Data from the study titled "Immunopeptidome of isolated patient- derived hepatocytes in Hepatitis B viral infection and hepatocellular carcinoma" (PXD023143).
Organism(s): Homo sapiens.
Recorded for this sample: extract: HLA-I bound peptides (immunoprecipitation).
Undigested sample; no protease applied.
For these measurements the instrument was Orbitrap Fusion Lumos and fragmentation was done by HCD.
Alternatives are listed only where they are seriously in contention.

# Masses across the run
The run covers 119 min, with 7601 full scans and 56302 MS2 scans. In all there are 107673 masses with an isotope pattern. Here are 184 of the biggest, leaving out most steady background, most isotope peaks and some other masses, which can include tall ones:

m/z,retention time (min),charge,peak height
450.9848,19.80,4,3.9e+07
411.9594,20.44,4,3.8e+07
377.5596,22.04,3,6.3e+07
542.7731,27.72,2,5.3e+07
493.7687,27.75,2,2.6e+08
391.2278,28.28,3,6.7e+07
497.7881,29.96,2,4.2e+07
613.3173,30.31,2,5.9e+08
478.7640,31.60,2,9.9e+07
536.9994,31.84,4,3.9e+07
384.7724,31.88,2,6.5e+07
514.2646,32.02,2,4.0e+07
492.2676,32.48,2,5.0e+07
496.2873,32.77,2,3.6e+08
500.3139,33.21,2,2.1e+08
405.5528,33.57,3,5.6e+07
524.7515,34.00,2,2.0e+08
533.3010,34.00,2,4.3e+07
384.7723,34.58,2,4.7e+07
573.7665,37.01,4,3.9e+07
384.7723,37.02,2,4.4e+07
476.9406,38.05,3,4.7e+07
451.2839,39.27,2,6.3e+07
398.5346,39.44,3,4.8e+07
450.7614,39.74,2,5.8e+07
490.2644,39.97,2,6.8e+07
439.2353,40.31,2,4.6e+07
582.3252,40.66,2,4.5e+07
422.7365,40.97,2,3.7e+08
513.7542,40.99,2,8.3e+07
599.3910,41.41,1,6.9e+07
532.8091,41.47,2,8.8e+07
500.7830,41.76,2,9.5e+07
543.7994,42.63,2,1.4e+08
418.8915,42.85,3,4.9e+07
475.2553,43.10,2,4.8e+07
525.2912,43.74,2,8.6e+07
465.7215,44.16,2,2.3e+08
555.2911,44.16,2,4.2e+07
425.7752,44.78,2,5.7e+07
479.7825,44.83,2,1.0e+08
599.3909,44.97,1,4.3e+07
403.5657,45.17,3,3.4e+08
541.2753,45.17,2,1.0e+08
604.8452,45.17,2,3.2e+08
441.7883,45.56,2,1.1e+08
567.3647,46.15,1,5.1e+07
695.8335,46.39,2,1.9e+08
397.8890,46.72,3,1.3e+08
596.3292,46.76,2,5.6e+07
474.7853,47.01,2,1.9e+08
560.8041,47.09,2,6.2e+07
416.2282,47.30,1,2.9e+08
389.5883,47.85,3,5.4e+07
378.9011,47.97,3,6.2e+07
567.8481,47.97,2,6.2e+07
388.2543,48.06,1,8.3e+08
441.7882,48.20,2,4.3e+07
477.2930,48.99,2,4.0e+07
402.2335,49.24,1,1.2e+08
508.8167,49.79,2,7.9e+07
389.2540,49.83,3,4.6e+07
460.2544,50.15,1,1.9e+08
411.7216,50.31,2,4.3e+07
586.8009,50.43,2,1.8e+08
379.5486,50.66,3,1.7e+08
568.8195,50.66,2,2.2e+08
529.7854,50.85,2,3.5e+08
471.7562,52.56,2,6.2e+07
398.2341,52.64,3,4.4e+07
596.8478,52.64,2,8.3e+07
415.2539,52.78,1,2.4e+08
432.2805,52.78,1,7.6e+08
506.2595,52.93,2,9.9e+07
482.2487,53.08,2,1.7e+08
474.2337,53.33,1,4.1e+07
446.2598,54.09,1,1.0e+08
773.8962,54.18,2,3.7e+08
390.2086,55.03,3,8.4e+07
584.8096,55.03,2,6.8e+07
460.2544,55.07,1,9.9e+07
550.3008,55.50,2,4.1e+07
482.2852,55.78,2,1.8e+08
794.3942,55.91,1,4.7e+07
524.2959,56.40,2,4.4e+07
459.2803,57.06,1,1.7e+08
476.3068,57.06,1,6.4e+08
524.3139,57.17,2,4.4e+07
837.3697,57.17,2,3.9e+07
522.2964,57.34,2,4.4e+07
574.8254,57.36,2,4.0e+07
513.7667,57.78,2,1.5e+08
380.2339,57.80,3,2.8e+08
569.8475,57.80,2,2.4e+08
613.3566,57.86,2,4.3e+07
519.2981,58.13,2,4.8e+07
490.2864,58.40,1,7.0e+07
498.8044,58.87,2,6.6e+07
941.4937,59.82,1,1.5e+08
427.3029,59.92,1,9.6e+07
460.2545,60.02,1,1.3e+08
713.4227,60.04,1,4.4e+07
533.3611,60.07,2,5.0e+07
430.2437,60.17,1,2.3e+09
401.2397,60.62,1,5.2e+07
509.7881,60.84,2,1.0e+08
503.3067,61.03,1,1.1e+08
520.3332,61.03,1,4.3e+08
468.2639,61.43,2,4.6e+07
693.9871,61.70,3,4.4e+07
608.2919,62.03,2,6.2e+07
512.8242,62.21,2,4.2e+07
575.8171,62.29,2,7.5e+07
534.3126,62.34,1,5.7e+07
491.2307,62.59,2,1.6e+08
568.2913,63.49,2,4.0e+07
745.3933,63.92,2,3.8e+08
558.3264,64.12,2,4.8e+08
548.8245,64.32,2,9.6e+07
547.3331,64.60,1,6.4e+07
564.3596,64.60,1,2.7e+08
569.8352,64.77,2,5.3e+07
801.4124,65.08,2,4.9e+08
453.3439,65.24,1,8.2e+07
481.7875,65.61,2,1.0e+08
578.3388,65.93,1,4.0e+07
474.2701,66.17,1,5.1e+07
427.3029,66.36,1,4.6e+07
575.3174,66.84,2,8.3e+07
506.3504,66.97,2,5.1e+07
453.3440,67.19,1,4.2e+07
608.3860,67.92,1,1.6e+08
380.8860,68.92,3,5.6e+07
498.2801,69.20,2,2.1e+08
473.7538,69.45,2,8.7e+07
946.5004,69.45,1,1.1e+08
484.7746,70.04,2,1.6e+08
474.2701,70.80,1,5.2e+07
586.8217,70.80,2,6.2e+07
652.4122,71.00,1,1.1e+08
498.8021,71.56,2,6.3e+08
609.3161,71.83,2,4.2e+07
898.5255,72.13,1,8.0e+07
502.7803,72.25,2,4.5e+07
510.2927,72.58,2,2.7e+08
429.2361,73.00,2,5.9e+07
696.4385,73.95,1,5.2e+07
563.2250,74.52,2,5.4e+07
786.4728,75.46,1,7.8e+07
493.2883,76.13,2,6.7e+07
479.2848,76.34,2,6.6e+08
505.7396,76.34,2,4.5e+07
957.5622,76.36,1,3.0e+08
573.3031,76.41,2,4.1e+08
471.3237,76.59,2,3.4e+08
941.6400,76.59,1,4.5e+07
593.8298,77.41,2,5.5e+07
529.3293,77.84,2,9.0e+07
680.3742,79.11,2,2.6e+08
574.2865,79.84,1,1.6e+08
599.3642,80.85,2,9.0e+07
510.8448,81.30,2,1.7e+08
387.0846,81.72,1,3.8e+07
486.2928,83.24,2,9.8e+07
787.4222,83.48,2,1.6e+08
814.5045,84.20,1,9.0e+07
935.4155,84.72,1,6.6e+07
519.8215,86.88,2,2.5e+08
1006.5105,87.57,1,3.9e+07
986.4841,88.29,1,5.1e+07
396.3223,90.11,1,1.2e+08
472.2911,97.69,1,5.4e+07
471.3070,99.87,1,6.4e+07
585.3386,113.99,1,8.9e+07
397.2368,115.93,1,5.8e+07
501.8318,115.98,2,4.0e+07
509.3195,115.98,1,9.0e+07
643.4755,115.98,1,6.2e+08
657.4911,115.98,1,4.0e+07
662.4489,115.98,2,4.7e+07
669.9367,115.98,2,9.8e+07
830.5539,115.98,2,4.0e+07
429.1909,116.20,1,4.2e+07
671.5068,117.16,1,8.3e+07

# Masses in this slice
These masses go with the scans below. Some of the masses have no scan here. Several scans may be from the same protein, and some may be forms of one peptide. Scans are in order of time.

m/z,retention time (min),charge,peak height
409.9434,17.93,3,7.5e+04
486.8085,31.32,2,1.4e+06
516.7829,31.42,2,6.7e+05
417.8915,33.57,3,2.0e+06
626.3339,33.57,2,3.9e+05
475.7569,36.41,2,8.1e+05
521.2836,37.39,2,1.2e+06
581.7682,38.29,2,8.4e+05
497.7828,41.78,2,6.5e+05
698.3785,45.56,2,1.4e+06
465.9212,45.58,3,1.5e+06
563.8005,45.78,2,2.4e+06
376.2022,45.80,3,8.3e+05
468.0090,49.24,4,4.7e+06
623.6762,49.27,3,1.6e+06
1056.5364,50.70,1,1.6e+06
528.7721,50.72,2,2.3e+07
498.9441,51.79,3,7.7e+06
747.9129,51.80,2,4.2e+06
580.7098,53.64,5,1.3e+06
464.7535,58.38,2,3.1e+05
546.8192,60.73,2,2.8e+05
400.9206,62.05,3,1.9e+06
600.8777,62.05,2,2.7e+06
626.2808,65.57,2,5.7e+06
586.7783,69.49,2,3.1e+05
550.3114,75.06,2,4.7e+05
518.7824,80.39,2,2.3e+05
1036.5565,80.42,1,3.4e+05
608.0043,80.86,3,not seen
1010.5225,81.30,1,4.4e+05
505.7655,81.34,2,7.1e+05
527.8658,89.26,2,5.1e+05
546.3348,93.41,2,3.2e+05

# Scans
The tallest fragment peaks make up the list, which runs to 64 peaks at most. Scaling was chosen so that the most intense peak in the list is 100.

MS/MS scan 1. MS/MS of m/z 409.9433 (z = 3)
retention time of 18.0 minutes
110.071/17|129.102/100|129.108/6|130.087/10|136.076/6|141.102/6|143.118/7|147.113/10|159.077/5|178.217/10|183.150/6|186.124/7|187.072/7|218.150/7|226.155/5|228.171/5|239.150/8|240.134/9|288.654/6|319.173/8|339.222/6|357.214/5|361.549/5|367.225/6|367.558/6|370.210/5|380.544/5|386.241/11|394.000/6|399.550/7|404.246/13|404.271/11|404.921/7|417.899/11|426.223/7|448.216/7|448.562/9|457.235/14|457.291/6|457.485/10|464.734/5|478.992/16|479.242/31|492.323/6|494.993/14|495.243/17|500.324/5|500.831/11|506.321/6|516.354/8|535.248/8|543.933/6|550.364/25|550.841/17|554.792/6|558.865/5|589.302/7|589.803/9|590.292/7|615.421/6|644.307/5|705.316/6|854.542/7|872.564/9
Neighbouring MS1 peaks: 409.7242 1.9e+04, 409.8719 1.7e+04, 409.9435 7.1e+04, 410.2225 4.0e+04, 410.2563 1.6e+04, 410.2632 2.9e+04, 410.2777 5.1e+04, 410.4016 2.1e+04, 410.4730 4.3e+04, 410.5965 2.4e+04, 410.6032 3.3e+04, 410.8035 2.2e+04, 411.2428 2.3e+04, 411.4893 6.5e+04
Proposed peptide: KVKEKVQKLK
Probability correct: 98%
Could also be: none close
Protein: Septin-7 (SEPTIN7, Q16181)
Identified fragments: 129.102 y(1)-H2O, 130.087 y(1)-NH3, 147.113 y(1), 228.171 b(2), 404.271 parent-NH3+++, 500.831 y(8)++, 516.354 y(4), 550.364 y(9)++, 615.421 y(5), 854.542 y(7)-H2O, 872.564 y(7)

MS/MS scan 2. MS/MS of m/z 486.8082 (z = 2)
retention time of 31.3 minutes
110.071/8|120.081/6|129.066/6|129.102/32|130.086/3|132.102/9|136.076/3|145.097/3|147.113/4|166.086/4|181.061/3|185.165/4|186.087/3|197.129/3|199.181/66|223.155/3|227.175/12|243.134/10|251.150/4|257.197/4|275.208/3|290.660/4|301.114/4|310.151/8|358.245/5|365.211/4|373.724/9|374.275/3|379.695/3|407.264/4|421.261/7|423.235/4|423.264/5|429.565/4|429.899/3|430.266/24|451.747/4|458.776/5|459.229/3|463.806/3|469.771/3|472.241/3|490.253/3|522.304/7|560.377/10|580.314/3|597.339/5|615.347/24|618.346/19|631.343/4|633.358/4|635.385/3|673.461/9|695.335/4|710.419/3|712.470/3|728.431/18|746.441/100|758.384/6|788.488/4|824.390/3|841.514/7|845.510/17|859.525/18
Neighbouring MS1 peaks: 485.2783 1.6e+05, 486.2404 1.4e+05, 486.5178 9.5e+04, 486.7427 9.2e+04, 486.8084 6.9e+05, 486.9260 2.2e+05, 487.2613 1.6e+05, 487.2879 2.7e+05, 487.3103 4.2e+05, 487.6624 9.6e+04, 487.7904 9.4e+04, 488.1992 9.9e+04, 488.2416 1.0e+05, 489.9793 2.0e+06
Proposed peptide: LIKKAGTEL
Probability correct: 99%
Could also be: none close
Protein: Apolipoprotein A-II (APOA2, P02652)
Identified fragments: 129.066 internal-AG, 132.102 y(1), 199.181 a(2), 227.175 b(2), 243.134 y(2)-H2O, 257.197 internal-KK, 365.211 y(7)-NH3++, 373.724 y(7)++, 421.261 b(8)++, 430.266 y(8)++, 472.241 y(5)-H2O, 490.253 y(5), 618.346 y(6), 712.470 b(7), 728.431 y(7)-H2O, 746.441 y(7), 841.514 b(8), 859.525 y(8)

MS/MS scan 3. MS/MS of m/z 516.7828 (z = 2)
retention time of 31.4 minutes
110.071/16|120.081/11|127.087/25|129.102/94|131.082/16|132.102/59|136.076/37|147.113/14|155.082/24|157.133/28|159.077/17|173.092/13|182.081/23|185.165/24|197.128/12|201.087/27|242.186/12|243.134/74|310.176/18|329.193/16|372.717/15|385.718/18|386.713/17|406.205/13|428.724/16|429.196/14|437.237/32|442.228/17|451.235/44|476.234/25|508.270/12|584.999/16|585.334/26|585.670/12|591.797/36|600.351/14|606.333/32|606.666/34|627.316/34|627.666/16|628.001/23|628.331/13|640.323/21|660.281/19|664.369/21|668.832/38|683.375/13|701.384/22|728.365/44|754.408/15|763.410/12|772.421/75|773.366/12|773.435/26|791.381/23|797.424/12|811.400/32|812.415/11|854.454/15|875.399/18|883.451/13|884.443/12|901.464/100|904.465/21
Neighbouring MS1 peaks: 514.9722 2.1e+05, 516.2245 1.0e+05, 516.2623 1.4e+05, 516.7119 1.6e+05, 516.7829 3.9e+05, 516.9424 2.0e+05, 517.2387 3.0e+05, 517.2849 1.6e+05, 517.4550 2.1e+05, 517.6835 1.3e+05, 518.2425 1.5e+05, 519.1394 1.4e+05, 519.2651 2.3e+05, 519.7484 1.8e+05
Proposed peptide: KLKDSEAEL
Probability correct: 99%
Could also be: none close
Protein: Septin-7 (SEPTIN7, Q16181)
Identified fragments: 132.102 y(1), 242.186 b(2), 243.134 y(2)-H2O, 386.713 b(7)++, 442.228 b(8)-H2O++, 451.235 b(8)++, 508.270 parent-NH3++, 683.375 b(6)-H2O, 701.384 b(6), 754.408 b(7)-H2O, 772.421 b(7), 773.366 y(7)-H2O, 791.381 y(7), 883.451 b(8)-H2O, 884.443 b(8)-NH3, 901.464 b(8), 904.465 y(8)

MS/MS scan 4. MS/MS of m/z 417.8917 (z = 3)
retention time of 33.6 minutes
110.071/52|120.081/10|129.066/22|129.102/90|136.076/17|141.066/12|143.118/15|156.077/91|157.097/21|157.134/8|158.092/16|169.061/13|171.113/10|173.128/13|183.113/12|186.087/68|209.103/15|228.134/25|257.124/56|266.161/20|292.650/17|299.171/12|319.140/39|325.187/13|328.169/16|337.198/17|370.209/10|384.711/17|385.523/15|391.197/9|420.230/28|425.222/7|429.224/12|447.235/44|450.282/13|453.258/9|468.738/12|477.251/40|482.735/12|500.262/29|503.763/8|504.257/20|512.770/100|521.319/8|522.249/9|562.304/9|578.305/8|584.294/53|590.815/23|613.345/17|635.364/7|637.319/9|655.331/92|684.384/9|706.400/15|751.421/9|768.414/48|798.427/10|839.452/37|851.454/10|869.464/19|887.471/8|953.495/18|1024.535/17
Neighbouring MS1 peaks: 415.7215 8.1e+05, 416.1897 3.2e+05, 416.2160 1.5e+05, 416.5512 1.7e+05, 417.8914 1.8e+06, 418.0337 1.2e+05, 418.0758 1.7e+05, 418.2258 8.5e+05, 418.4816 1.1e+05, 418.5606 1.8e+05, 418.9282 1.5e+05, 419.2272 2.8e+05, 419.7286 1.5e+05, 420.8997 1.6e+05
Proposed peptide: AGVANALAHKYH
Probability correct: 99%
Could also be: none close
Protein: Hemoglobin subunit beta (HBB, P68871) (or a close relative)
Identified fragments: 110.071 imm(H), 129.066 b(2), 129.102 internal-GV-CO, 136.076 imm(Y), 143.118 internal-VA-CO, 156.077 y(1), 157.097 internal-GV, 158.092 internal-AN-CO, 171.113 internal-VA, 186.087 internal-AN, 209.103 internal-AH, 228.134 b(3), 257.124 internal-ANA, 266.161 internal-HK, 292.650 y(4)++, 299.171 b(4), 319.140 y(2), 328.169 y(5)++, 337.198 internal-AHK, 370.209 internal-ANAL, 384.711 y(6)++, 420.230 y(7)++, 429.224 y(3)-H2O, 447.235 y(3), 450.282 internal-LAHK, 468.738 y(8)-NH3++, 477.251 y(8)++, 500.262 internal-AHKY, 504.257 y(9)-NH3++, 512.770 y(9)++, 562.304 y(10)++, 584.294 y(4), 590.815 y(11)++, 655.331 y(5), 768.414 y(6), 839.452 y(7), 953.495 y(8), 1024.535 y(9)

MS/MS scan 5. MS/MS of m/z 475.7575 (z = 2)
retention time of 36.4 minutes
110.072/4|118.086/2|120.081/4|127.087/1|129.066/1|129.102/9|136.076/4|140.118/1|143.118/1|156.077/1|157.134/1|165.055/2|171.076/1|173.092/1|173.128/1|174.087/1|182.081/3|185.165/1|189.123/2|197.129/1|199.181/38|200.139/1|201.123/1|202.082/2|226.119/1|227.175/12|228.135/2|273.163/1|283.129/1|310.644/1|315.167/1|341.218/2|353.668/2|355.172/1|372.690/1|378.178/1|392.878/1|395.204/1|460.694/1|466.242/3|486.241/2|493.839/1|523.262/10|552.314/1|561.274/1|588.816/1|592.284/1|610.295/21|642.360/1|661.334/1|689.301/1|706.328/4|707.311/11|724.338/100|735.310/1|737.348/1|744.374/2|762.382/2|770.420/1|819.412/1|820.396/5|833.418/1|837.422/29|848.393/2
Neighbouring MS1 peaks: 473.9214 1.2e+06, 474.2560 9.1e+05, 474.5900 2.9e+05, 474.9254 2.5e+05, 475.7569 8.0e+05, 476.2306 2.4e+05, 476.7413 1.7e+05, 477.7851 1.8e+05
Proposed peptide: ILNSGARGY
Probability correct: 99%
Could also be: none close
Protein: Melanoma-associated antigen H1 (MAGEH1, Q9H213)
Identified fragments: 129.066 internal-GA, 136.076 imm(Y), 174.087 internal-NS-CO, 182.081 y(1), 199.181 a(2), 200.139 internal-LN-CO, 202.082 internal-NS, 227.175 b(2), 228.135 internal-LN, 315.167 internal-LNS, 341.218 b(3), 353.668 y(7)-H2O++, 378.178 y(3)-NH3, 395.204 y(3), 466.242 y(4), 523.262 y(5), 592.284 y(6)-H2O, 610.295 y(6), 706.328 y(7)-H2O, 707.311 y(7)-NH3, 724.338 y(7), 819.412 y(8)-H2O, 820.396 y(8)-NH3, 837.422 y(8)

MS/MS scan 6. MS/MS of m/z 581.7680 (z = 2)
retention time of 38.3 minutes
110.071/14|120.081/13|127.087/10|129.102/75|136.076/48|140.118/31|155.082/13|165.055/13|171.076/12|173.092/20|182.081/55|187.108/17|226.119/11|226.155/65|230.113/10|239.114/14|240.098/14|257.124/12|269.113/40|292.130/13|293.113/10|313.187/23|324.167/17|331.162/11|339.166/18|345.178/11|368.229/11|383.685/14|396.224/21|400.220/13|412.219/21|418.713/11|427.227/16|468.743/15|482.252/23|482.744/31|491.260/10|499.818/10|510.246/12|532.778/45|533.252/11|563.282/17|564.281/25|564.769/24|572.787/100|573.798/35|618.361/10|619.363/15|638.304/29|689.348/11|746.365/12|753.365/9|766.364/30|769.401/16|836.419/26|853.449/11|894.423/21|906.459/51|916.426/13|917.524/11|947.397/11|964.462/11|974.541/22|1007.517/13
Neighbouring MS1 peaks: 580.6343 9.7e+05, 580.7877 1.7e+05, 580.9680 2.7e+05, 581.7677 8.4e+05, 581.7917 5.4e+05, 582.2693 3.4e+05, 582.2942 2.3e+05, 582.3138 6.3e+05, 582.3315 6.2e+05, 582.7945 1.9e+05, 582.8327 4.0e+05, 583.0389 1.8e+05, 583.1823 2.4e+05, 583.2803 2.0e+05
Proposed peptide: VSHWQQQSY
Probability correct: 99%
Could also be: none close
Protein: Catenin beta-1 (CTNNB1, P35222)
Identified fragments: 110.071 imm(H), 136.076 imm(Y), 182.081 y(1), 187.108 b(2), 269.113 y(2), 324.167 b(3), 383.685 b(6)++, 482.252 a(4), 510.246 b(4), 638.304 b(5), 766.364 b(6), 894.423 b(7)

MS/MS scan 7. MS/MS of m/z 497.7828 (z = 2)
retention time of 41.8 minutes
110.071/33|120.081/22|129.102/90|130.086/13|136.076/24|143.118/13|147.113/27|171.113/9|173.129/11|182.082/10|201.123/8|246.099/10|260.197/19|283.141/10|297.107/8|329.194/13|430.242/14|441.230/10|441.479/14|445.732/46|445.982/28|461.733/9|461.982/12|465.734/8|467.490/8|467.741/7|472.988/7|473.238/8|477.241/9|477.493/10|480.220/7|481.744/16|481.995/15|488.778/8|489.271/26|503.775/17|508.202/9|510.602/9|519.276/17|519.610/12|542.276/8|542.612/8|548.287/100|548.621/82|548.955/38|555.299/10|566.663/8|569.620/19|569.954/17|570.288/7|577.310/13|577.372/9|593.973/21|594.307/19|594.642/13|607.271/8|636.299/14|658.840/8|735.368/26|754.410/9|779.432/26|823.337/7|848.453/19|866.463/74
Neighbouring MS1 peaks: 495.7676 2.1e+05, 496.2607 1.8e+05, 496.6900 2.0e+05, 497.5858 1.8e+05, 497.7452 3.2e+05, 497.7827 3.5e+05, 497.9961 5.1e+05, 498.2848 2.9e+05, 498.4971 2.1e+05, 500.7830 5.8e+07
Proposed peptide: KSSDFAVLK
Probability correct: 99%
Could also be: none close
Protein: Transport and Golgi organization protein 6 homolog (TANGO6, Q9C0B7)
Identified fragments: 120.081 imm(F), 129.102 y(1)-H2O, 130.086 y(1)-NH3, 147.113 y(1), 260.197 y(2), 488.778 parent-H2O++, 489.271 parent-NH3++, 577.372 y(5), 636.299 b(6), 735.368 b(7), 779.432 y(7), 848.453 b(8), 866.463 y(8)

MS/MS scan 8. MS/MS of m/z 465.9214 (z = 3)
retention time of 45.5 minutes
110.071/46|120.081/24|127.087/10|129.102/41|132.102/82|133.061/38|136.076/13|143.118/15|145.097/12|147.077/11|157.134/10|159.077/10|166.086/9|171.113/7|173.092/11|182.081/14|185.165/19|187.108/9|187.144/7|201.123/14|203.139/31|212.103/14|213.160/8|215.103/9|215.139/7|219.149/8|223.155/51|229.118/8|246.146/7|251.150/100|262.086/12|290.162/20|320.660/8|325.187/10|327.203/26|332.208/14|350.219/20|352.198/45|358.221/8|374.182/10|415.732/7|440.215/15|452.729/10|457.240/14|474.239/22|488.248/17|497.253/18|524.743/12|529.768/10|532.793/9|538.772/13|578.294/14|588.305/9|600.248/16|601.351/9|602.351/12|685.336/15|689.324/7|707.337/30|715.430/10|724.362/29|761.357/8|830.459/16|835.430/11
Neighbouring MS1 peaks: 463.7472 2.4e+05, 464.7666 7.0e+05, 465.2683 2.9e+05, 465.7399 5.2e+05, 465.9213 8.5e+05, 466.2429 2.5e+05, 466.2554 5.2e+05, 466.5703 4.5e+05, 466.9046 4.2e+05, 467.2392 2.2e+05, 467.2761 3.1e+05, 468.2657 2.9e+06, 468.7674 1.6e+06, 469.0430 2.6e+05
Proposed peptide: HLTPEEKSAVTAL
Probability correct: 99%
Could also be: none close
Protein: Hemoglobin subunit beta (HBB, P68871) (or a close relative)
Identified fragments: 110.071 imm(H), 132.102 y(1), 143.118 internal-AV-CO, 145.097 internal-TA-CO, 159.077 internal-SA, 171.113 internal-AV, 173.092 internal-TA, 187.144 internal-LT-CO, 201.123 internal-VT, 203.139 y(2), 215.139 internal-LT, 223.155 a(2), 251.150 b(2), 352.198 b(3), 452.729 b(8)-H2O++, 488.248 b(9)-H2O++, 497.253 b(9)++, 578.294 b(5), 588.305 b(11)-H2O++, 689.324 b(6)-H2O, 707.337 b(6), 835.430 b(7)

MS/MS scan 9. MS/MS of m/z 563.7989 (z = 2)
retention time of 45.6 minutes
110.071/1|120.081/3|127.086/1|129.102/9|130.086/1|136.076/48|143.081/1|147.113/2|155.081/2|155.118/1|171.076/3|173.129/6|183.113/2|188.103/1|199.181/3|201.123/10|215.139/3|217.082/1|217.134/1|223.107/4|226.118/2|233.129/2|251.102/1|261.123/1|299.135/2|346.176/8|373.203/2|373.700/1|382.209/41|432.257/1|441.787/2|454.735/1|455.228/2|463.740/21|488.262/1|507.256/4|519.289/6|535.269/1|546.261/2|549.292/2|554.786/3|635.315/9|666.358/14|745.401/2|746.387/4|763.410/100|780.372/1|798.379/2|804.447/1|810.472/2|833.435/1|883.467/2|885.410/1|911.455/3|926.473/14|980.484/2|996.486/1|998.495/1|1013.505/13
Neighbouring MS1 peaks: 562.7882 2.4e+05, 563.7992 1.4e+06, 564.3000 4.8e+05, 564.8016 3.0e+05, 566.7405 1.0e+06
Proposed peptide: LSYPFSREK
Probability correct: 99%
Could also be: none close
Protein: Anoctamin-1 (ANO1, Q5XXA6) (or a close relative)
Identified fragments: 120.081 imm(F), 129.102 y(1)-H2O, 130.086 y(1)-NH3, 136.076 imm(Y), 147.113 y(1), 173.129 a(2), 183.113 b(2)-H2O, 201.123 b(2), 223.107 internal-SY-CO, 233.129 internal-YP-CO, 251.102 internal-SY, 261.123 internal-YP, 346.176 b(3)-H2O, 373.203 y(6)-H2O++, 373.700 y(6)-NH3++, 382.209 y(6)++, 432.257 y(3), 454.735 y(7)-H2O++, 455.228 y(7)-NH3++, 463.740 y(7)++, 488.262 internal-PFSR, 507.256 y(8)++, 519.289 y(4), 666.358 y(5), 745.401 y(6)-H2O, 746.387 y(6)-NH3, 763.410 y(6), 833.435 b(7)-H2O, 926.473 y(7), 980.484 b(8), 996.486 y(8)-NH3, 1013.505 y(8)

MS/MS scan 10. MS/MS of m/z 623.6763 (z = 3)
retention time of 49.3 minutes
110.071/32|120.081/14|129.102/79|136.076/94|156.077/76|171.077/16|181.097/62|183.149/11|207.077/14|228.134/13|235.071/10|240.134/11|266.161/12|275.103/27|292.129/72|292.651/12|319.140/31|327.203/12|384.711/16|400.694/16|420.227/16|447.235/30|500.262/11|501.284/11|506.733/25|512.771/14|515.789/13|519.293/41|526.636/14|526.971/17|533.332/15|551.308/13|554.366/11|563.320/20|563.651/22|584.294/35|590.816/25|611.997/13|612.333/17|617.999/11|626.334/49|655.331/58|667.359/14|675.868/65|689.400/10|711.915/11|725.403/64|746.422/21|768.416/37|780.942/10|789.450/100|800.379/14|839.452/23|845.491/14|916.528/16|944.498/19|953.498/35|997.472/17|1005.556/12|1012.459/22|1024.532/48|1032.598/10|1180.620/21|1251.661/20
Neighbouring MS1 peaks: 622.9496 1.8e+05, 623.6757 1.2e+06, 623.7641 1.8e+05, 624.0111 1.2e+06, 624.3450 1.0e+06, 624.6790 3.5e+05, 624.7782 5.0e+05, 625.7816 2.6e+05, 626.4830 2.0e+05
Relative to scan 4, this peptide measures about 617.35 Da heavier. Recurring here: scan 4's y(5), y(6), y(6)++, y(7), y(8), y(9), y(9)++ and y(11)++. Shifted by that mass: that scan's b(2) to 746.422 (b(7) here), b(3) to 845.491 (b(8) here), b(4) to 916.528 (b(9) here).
Proposed peptide: YQKVVAGVANALAHKYH
Probability correct: 99%
Could also be: none close
Protein: Hemoglobin subunit beta (HBB, P68871) (or a close relative)
Identified fragments: 110.071 imm(H), 136.076 imm(Y), 156.077 y(1), 228.134 internal-VAG, 266.161 internal-HK, 275.103 b(2)-NH3, 292.129 b(2), 292.651 y(4)++, 319.140 y(2), 327.203 internal-VVAG, 384.711 y(6)++, 420.227 b(3), 447.235 y(3), 500.262 internal-AHKY, 501.284 b(4)-H2O, 512.771 y(9)++, 515.789 b(10)++, 519.293 b(4), 526.636 y(15)+++, 526.971 y(15)+++ isotope, 551.308 b(11)++, 584.294 y(4), 590.816 y(11)++, 617.999 parent-NH3+++, 626.334 y(12)++, 655.331 y(5), 667.359 y(13)-NH3++, 675.868 y(13)++, 689.400 b(6), 725.403 y(14)++, 746.422 b(7), 768.416 y(6), 780.942 y(15)-NH3++, 789.450 y(15)++, 839.452 y(7), 845.491 b(8), 916.528 b(9), 953.498 y(8), 1024.532 y(9), 1180.620 y(11), 1251.661 y(12)

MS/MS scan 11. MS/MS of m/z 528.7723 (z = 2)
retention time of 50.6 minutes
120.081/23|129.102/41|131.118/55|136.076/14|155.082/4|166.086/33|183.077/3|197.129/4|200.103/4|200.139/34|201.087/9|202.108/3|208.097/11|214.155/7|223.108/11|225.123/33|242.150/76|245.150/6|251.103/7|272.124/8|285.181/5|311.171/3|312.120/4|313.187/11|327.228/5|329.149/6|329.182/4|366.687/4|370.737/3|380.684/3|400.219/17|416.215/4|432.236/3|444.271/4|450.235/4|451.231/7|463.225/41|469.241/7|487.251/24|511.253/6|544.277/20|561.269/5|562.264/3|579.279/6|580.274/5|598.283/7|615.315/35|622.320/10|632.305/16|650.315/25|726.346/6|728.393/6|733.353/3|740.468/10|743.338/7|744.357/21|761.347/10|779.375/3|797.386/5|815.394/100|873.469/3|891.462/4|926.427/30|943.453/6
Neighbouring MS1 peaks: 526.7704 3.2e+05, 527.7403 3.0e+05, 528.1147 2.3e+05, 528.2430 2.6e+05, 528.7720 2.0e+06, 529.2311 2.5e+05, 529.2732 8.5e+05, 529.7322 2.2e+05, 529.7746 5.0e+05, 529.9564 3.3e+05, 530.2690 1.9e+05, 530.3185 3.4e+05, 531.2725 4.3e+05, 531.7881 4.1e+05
Proposed peptide: LQAEAKSYF
Probability correct: 99%
Could also be: none close
Protein: Apolipoprotein A-II (APOA2, P02652)
Identified fragments: 120.081 imm(F), 136.076 imm(Y), 166.086 y(1), 183.077 internal-AE-H2O, 200.103 internal-QA, 200.139 internal-AK, 201.087 internal-AE, 214.155 a(2), 223.108 internal-SY-CO, 225.123 b(2)-NH3, 242.150 b(2), 251.103 internal-SY, 272.124 internal-AEA, 311.171 internal-EAK-H2O, 313.187 b(3), 329.149 y(2), 329.182 internal-EAK, 400.219 internal-AEAK, 416.215 internal-EAKS, 450.235 internal-AKSY, 463.225 y(8)-H2O++, 544.277 y(4), 598.283 y(5)-NH3, 615.315 y(5), 726.346 y(6)-H2O, 728.393 b(7), 744.357 y(6), 797.386 y(7)-H2O, 815.394 y(7), 891.462 b(8), 926.427 y(8)-NH3, 943.453 y(8)

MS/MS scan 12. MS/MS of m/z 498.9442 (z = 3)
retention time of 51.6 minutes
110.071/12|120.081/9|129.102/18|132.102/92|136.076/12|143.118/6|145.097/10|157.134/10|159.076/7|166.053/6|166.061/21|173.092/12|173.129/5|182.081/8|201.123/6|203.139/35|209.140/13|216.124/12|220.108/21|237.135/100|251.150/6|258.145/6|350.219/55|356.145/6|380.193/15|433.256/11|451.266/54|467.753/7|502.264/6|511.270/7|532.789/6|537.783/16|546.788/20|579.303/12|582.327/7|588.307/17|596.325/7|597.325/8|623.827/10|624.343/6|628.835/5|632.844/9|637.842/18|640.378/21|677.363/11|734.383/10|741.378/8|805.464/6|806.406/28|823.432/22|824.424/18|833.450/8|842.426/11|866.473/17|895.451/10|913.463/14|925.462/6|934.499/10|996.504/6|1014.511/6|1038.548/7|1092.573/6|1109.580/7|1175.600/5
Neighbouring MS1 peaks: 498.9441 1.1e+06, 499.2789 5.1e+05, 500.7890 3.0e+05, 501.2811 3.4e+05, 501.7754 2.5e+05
Against scan 8, this peptide measures about 99.07 Da heavier. Shared peaks include that scan's y(1) and y(2). Moved by the same mass: that scan's b(2) to 350.219 (b(3) here), b(3) to 451.266 (b(4) here), b(5) to 677.363 (b(6) here), b(6) to 806.406 (b(7) here), b(7) to 934.499 (b(8) here).
Proposed peptide: VHLTPEEKSAVTAL
Probability correct: 99%
Could also be: none close
Protein: Hemoglobin subunit beta (HBB, P68871) (or a close relative)
Identified fragments: 110.071 imm(H), 132.102 y(1), 145.097 internal-TA-CO, 159.076 internal-SA, 173.092 internal-TA, 173.129 internal-VT-CO, 201.123 internal-VT, 203.139 y(2), 209.140 a(2), 237.135 b(2), 251.150 internal-HL, 258.145 internal-EK, 350.219 b(3), 356.145 internal-PEE, 433.256 b(4)-H2O, 451.266 b(4), 467.753 b(8)++, 502.264 b(9)-H2O++, 511.270 b(9)++, 537.783 b(10)-H2O++, 546.788 b(10)++, 596.325 b(11)++, 637.842 b(12)-H2O++, 677.363 b(6), 806.406 b(7), 934.499 b(8), 1092.573 b(10)

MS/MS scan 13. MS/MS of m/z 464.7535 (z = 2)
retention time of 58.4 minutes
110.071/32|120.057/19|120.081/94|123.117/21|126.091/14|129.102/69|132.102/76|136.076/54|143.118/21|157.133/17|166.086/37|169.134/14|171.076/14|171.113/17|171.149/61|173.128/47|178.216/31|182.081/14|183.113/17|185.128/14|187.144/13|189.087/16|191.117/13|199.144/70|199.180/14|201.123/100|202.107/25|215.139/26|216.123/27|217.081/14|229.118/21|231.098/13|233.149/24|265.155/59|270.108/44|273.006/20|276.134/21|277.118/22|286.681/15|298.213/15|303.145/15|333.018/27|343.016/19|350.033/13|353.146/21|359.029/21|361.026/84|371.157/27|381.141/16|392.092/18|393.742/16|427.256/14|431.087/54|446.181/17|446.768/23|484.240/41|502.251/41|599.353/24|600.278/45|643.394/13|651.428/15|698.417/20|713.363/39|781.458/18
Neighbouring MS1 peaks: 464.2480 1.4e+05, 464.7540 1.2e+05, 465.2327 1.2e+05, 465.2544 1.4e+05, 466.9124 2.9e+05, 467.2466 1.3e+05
Proposed peptide: VVVEPGDTL
Probability correct: 98%
Could also be: none close
Protein: Pleckstrin homology domain-containing family G member 5 (PLEKHG5, O94827)
Identified fragments: 132.102 y(1), 171.149 a(2), 199.144 b(2), 215.139 y(2)-H2O, 233.149 y(2), 298.213 b(3), 427.256 b(4), 484.240 y(5)-H2O, 502.251 y(5)

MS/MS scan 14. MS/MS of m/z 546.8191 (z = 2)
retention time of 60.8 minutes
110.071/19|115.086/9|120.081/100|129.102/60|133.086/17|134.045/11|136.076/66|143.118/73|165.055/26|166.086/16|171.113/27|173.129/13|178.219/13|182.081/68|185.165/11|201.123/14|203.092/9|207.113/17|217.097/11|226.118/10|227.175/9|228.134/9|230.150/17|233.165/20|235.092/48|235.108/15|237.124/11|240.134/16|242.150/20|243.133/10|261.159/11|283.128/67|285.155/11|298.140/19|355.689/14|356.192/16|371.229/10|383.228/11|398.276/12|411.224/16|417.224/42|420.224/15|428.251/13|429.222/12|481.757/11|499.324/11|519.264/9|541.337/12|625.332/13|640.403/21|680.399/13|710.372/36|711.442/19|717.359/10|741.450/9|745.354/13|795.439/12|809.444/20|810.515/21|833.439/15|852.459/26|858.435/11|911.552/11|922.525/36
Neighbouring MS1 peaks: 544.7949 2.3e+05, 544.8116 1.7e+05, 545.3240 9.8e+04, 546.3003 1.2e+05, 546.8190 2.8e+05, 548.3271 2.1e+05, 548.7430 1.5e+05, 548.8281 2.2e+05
Proposed peptide: GIIEKGLVTY
Probability correct: 99%
Could also be: none close
Protein: CCR4-NOT transcription complex subunit 1 (CNOT1, A5YKK6)
Identified fragments: 136.076 imm(Y), 143.118 a(2), 171.113 b(2), 182.081 y(1), 283.128 y(2), 371.229 internal-IEK, 398.276 internal-KGLV, 428.251 internal-IEKG, 541.337 b(5), 680.399 y(6), 711.442 b(7), 809.444 y(7), 810.515 b(8), 911.552 b(9), 922.525 y(8)

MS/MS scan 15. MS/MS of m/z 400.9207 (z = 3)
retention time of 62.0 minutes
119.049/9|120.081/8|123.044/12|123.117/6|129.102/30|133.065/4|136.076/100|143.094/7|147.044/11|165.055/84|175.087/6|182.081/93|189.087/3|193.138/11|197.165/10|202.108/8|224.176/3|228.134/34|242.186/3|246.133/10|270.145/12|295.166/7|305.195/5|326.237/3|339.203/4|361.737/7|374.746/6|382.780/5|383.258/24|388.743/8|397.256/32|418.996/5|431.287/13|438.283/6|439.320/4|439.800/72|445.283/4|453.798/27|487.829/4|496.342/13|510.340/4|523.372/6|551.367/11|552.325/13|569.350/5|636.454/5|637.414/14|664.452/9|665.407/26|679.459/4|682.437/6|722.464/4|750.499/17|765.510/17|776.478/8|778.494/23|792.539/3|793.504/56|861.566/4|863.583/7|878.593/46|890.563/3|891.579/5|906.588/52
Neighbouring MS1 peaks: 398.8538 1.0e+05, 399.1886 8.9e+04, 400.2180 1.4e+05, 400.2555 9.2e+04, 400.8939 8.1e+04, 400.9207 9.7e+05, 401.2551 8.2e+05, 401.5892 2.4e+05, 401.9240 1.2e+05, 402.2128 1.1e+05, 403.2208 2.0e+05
Proposed peptide: KLNPRLAILY
Probability correct: 99%
Could also be: none close
Protein: Putative protein FAM10A5 (ST13P5, Q8NFI4) (or a close relative)
Identified fragments: 136.076 imm(Y), 182.081 y(1), 224.176 b(2)-H2O, 242.186 b(2), 295.166 y(2), 305.195 b(5)++, 339.203 b(3)-NH3, 361.737 b(6)++, 388.743 b(7)-NH3++, 397.256 b(7)++, 438.283 internal-PRLA, 445.283 b(8)-NH3++, 453.798 b(8)++, 510.340 b(9)++, 551.367 internal-PRLAI, 664.452 internal-PRLAIL, 722.464 b(6), 765.510 a(7), 776.478 b(7)-NH3, 793.504 b(7), 878.593 a(8), 906.588 b(8)

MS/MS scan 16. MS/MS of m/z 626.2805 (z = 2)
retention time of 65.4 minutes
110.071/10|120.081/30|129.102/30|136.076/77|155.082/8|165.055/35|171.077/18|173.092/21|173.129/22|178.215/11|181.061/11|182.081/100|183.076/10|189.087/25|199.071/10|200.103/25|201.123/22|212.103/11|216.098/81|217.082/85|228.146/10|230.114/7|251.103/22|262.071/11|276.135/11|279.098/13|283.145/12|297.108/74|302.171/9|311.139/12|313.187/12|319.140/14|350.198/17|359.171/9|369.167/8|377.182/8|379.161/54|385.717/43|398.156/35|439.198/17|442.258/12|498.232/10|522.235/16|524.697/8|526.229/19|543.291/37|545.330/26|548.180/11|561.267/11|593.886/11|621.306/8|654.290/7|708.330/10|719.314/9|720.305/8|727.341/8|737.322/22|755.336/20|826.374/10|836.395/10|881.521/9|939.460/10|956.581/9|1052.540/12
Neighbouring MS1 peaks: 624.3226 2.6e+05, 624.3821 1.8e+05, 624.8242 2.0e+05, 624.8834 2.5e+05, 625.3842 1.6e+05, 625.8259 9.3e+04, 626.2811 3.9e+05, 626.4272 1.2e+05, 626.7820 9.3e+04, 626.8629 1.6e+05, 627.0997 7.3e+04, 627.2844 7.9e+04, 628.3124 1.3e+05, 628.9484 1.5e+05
Proposed peptide: SQYFQTVTDY
Probability correct: 99%
Could also be: none close
Protein: Apolipoprotein A-II (APOA2, P02652)
Identified fragments: 120.081 imm(F), 136.076 imm(Y), 173.129 internal-TV-CO, 182.081 y(1), 189.087 internal-TD-CO, 199.071 b(2)-NH3, 201.123 internal-TV, 212.103 internal-QT-H2O, 216.098 b(2), 217.082 internal-TD, 230.114 internal-QT, 276.135 internal-FQ, 279.098 y(2)-H2O, 283.145 internal-YF-CO, 297.108 y(2), 302.171 internal-TVT, 311.139 internal-YF, 359.171 internal-FQT-H2O, 377.182 internal-FQT, 379.161 b(3), 398.156 y(3), 439.198 internal-QYF, 498.232 a(4), 526.229 b(4), 654.290 b(5), 727.341 a(6), 737.322 b(6)-H2O, 755.336 b(6), 836.395 b(7)-H2O

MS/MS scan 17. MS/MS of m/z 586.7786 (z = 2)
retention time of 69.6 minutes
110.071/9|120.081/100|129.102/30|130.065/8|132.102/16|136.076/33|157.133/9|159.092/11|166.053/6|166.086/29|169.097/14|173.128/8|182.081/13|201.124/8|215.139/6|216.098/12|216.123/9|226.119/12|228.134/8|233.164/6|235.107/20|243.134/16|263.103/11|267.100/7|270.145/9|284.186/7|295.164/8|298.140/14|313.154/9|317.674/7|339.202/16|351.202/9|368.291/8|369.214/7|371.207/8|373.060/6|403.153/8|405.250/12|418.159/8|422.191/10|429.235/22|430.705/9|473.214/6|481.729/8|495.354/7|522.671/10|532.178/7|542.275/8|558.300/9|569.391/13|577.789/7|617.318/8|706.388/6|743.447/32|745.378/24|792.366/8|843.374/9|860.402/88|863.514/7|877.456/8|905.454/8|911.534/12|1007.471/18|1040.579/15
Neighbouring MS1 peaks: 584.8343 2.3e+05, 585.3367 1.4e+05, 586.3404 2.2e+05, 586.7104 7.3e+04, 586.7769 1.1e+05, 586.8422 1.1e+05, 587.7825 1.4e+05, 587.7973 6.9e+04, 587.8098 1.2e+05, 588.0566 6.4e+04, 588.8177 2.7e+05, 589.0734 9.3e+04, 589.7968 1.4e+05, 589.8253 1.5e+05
Proposed peptide: AQRNFQDFF
Probability correct: 80%
Could also be: none close
Protein: Folliculin-interacting protein 2 (FNIP2, Q9P278), if the peptide is right
Identified fragments: 120.081 imm(F), 166.086 y(1), 313.154 y(2), 422.191 b(7)-NH3++, 430.705 b(7)++, 617.318 b(5), 745.378 b(6), 843.374 b(7)-NH3, 860.402 b(7), 1007.471 b(8)

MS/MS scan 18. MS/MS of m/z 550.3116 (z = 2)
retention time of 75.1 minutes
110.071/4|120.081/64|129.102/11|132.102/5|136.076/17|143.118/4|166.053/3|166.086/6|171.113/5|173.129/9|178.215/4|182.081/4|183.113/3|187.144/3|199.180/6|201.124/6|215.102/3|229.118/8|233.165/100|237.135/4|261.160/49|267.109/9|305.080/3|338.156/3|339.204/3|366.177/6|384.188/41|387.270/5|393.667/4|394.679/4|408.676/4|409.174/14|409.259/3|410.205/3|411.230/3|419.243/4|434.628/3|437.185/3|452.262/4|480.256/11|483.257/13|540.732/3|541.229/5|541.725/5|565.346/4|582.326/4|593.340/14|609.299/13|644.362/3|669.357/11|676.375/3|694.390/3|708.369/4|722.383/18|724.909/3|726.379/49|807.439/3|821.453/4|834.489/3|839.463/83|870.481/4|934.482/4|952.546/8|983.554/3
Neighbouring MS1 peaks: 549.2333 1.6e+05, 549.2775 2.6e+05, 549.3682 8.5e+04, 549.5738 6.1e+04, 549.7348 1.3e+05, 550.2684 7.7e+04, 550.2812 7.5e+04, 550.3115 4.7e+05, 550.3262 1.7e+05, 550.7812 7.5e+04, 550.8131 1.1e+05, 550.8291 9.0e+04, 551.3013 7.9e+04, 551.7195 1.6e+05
Proposed peptide: FLLGSVVHEV
Probability correct: 99%
Could also be: none close
Protein: Transport and Golgi organization protein 6 homolog (TANGO6, Q9C0B7)
Identified fragments: 110.071 imm(H), 120.081 imm(F), 143.118 internal-LG-CO, 171.113 internal-LG, 229.118 y(2)-H2O, 233.165 a(2), 237.135 internal-VH, 261.160 b(2), 267.109 internal-HE, 366.177 y(3)-H2O, 384.188 y(3), 411.230 y(8)-H2O++, 483.257 y(4), 582.326 y(5), 669.357 y(6), 708.369 y(7)-H2O, 726.379 y(7), 821.453 y(8)-H2O, 839.463 y(8), 952.546 y(9)

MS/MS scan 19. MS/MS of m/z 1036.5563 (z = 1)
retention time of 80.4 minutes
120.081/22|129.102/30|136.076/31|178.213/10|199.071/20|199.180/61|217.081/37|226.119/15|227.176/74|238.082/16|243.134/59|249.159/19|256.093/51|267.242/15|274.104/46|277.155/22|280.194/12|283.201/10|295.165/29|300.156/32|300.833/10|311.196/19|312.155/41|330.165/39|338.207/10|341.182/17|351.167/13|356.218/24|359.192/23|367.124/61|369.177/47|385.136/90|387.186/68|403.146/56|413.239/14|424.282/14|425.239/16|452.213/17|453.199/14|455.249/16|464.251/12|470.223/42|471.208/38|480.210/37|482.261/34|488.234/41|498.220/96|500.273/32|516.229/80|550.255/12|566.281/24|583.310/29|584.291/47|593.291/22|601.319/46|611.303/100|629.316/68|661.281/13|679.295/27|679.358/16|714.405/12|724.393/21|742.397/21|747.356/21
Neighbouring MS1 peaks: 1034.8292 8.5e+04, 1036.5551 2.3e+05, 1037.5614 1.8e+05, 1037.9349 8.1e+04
Proposed peptide: LLEGSEIYL
Probability correct: 99%
Could also be: none close
Protein: Vacuolar ATPase assembly protein VMA12 (VMA12, Q8N511)
Identified fragments: 136.076 imm(Y), 199.180 a(2), 227.176 b(2), 256.093 internal-EGS-H2O, 274.104 internal-EGS, 277.155 y(2)-H2O, 295.165 y(2), 300.156 internal-LEG, 312.155 internal-SEI-H2O, 330.165 internal-SEI, 356.218 b(3), 387.186 internal-LEGS, 403.146 internal-EGSE, 413.239 b(4), 482.261 b(5)-H2O, 500.273 b(5), 601.319 a(6), 611.303 b(6)-H2O, 629.316 b(6), 714.405 a(7), 724.393 b(7)-H2O, 742.397 b(7)

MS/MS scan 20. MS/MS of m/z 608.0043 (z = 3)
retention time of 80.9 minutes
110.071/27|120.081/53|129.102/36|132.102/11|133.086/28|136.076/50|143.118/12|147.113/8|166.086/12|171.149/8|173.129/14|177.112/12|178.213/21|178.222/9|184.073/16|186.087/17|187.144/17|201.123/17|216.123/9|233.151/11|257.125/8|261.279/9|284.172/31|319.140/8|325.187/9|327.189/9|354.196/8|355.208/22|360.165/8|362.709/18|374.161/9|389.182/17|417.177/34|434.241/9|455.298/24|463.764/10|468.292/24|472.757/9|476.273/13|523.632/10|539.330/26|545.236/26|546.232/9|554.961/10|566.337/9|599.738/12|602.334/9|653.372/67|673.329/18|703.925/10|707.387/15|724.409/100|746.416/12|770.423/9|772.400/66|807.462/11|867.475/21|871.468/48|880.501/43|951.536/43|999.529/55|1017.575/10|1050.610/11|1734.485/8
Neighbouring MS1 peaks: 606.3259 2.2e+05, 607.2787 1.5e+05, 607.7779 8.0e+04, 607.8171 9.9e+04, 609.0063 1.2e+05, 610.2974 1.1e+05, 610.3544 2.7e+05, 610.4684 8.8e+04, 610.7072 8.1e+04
Proposed peptide: (-17.03)-QAAYQKVVAGVANALAHK
Probability correct: 99%
Could also be: none close
Protein: Hemoglobin subunit beta (HBB, P68871) (or a close relative)
Identified fragments: 110.071 imm(H), 129.102 y(1)-H2O, 136.076 imm(Y), 147.113 y(1), 186.087 internal-AN, 257.125 internal-ANA, 284.172 y(2), 327.189 y(6)++, 354.196 y(7)-NH3++, 355.208 y(3), 362.709 y(7)++, 389.182 a(4), 417.177 b(4), 455.298 internal-QKVV, 468.292 y(4), 476.273 y(10)++, 523.632 y(15)+++, 539.330 y(5), 545.236 b(5), 602.334 parent-NH3+++, 653.372 y(6), 673.329 b(6), 707.387 y(7)-NH3, 724.409 y(7), 772.400 b(7), 871.468 b(8), 880.501 y(9), 951.536 y(10), 999.529 b(10), 1050.610 y(11)

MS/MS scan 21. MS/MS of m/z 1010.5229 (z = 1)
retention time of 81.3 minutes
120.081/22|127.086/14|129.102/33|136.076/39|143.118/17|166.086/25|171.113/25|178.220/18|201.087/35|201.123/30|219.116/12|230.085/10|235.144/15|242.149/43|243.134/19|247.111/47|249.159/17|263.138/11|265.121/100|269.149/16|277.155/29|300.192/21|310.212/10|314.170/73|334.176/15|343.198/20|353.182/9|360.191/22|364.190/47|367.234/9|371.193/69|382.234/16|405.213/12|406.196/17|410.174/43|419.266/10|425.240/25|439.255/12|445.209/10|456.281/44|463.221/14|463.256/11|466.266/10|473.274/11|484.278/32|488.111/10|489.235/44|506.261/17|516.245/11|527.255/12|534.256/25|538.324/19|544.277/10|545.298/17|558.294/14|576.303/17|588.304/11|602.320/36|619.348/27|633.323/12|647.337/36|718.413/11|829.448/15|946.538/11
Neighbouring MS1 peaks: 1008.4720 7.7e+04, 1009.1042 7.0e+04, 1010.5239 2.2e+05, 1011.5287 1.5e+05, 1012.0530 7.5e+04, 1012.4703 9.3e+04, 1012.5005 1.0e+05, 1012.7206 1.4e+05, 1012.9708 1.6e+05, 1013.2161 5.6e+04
Proposed peptide: GLAELYVM(+15.99)V
Probability correct: 95%
Could also be: none close
Protein: Vacuolar ATPase assembly protein VMA12 (VMA12, Q8N511)
Identified fragments: 136.076 imm(Y), 143.118 a(2), 171.113 b(2), 201.123 y(2)-CH4SO, 242.149 b(3), 247.111 y(2)-H2O, 265.121 y(2), 300.192 y(3)-CH4SO, 314.170 internal-LAE, 343.198 a(4), 353.182 b(4)-H2O, 364.190 y(3), 371.193 b(4), 406.196 internal-ELY, 410.174 internal-YVM(+15.99), 456.281 a(5), 463.256 y(4)-CH4SO, 466.266 b(5)-H2O, 484.278 b(5), 527.255 y(4), 619.348 a(6), 647.337 b(6), 829.448 b(8)-CH4SO

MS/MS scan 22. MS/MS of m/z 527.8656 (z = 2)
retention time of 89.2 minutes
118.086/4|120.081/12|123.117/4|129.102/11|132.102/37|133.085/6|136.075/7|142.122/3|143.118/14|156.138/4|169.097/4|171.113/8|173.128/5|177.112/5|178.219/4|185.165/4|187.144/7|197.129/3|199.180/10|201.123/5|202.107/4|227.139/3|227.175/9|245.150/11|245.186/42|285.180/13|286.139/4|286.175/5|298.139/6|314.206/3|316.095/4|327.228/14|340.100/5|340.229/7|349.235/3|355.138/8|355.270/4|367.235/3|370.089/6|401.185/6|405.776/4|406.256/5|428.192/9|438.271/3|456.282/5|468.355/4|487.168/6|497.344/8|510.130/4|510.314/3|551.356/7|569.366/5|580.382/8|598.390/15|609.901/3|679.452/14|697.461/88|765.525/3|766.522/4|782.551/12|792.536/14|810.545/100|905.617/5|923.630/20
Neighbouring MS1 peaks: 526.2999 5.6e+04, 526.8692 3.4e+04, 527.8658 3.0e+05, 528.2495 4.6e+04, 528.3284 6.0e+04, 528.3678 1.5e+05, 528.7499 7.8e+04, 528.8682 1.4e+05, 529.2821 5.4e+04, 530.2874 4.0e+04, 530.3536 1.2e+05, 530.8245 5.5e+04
Proposed peptide: KLLAATVLLL
Probability correct: 99%
Could also be: none close
Protein: Apolipoprotein A-II (APOA2, P02652)
Identified fragments: 132.102 y(1), 173.128 internal-TV-CO, 201.123 internal-TV, 227.175 y(2)-H2O, 245.186 y(2), 314.206 internal-TVL, 340.229 b(7)-H2O++, 349.235 b(7)++, 355.270 b(3), 405.776 b(8)++, 497.344 b(5), 580.382 b(6)-H2O, 598.390 b(6), 679.452 b(7)-H2O, 697.461 b(7), 782.551 a(8), 792.536 b(8)-H2O, 810.545 b(8), 905.617 b(9)-H2O, 923.630 b(9)

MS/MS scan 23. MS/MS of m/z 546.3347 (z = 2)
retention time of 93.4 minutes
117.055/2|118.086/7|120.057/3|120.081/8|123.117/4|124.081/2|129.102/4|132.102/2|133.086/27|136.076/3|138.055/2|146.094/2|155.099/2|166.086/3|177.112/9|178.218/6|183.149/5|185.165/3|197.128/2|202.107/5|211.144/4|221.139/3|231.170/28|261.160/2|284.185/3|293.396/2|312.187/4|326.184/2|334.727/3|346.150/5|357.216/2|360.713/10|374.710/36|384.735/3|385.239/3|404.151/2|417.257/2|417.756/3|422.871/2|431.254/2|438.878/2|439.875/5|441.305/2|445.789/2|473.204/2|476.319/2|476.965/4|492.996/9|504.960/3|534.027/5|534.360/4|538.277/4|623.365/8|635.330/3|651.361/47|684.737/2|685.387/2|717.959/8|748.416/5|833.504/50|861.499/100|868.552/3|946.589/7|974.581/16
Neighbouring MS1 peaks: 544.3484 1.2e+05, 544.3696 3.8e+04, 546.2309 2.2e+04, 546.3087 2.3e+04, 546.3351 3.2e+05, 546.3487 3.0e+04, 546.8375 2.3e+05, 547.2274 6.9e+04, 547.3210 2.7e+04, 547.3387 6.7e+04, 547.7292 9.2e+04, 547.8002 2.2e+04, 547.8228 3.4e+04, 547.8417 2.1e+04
Proposed peptide: ARFYLPILV
Probability correct: 85%
Could also be: none close
Protein: Glycosyltransferase 8 domain-containing protein 1 (GLT8D1, Q68CQ7)
Identified fragments: 118.086 y(1), 120.081 imm(F), 136.076 imm(Y), 183.149 internal-LP-CO, 211.144 internal-LP, 231.170 y(2), 326.184 b(5)++, 374.710 b(6)++, 431.254 b(7)++, 441.305 y(4), 538.277 b(4), 623.365 a(5), 651.361 b(5), 748.416 b(6), 833.504 a(7), 861.499 b(7), 946.589 a(8), 974.581 b(8)

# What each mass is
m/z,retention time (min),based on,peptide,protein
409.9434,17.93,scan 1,KVKEKVQKLK,SEPTIN7
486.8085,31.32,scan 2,LIKKAGTEL,APOA2
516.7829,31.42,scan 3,KLKDSEAEL,SEPTIN7
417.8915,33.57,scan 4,AGVANALAHKYH,HBB (or a close relative)
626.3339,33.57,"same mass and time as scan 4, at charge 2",AGVANALAHKYH,HBB (or a close relative)
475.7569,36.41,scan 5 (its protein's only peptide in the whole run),ILNSGARGY,MAGEH1 (rests on one peptide)
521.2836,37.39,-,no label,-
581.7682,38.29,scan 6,VSHWQQQSY,CTNNB1
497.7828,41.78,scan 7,KSSDFAVLK,TANGO6
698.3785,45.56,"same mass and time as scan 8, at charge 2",HLTPEEKSAVTAL,HBB (or a close relative)
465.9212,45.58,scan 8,HLTPEEKSAVTAL,HBB (or a close relative)
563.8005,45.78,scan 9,LSYPFSREK,ANO1 (or a close relative)
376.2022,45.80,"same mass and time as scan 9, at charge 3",LSYPFSREK,ANO1 (or a close relative)
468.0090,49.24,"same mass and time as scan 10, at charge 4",YQKVVAGVANALAHKYH,HBB (or a close relative)
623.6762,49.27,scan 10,YQKVVAGVANALAHKYH,HBB (or a close relative)
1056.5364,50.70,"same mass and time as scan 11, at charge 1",LQAEAKSYF,APOA2
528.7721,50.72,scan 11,LQAEAKSYF,APOA2
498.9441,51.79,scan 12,VHLTPEEKSAVTAL,HBB (or a close relative)
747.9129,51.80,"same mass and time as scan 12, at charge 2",VHLTPEEKSAVTAL,HBB (or a close relative)
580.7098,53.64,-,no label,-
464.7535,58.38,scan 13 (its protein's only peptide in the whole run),VVVEPGDTL,PLEKHG5 (rests on one peptide)
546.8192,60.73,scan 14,GIIEKGLVTY,CNOT1
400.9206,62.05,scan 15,KLNPRLAILY,ST13P5 (or a close relative)
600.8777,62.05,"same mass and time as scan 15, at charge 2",KLNPRLAILY,ST13P5 (or a close relative)
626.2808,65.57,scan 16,SQYFQTVTDY,APOA2
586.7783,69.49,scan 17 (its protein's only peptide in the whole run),AQRNFQDFF (uncertain),"FNIP2, if the peptide is right (rests on one peptide)"
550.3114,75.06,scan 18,FLLGSVVHEV,TANGO6
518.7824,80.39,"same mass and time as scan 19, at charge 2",LLEGSEIYL,VMA12
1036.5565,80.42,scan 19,LLEGSEIYL,VMA12
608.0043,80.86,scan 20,(-17.03)-QAAYQKVVAGVANALAHK,HBB (or a close relative)
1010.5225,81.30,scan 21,GLAELYVM(+15.99)V,VMA12
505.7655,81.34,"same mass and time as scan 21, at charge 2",GLAELYVM(+15.99)V,VMA12
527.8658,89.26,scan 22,KLLAATVLLL,APOA2
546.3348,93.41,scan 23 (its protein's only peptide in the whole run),ARFYLPILV,GLT8D1 (rests on one peptide)

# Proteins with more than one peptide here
- Scans 1 and 3: 2 peptides of Septin-7 (SEPTIN7, Q16181). These scans cover residues 364-379 of its 437 residues.
- Scans 2, 11, 16 and 22: 4 peptides of Apolipoprotein A-II (APOA2, P02652). These scans cover residues 2-11, 35-44, 57-65 and 75-83 of its 100 residues.
- Scans 4, 8, 10, 12 and 20: 5 peptides of Hemoglobin subunit beta (HBB, P68871). These scans cover residues 2-15 and 128-147 of its 147 residues. 3 of the peptides could also come from a close relative.
- Scans 7 and 18: 2 peptides of Transport and Golgi organization protein 6 homolog (TANGO6, Q9C0B7). These scans cover residues 711-719 and 990-999 of its 1094 residues.
- Scans 19 and 21: 2 peptides of Vacuolar ATPase assembly protein VMA12 (VMA12, Q8N511). These scans cover residues 79-87 and 190-198 of its 208 residues.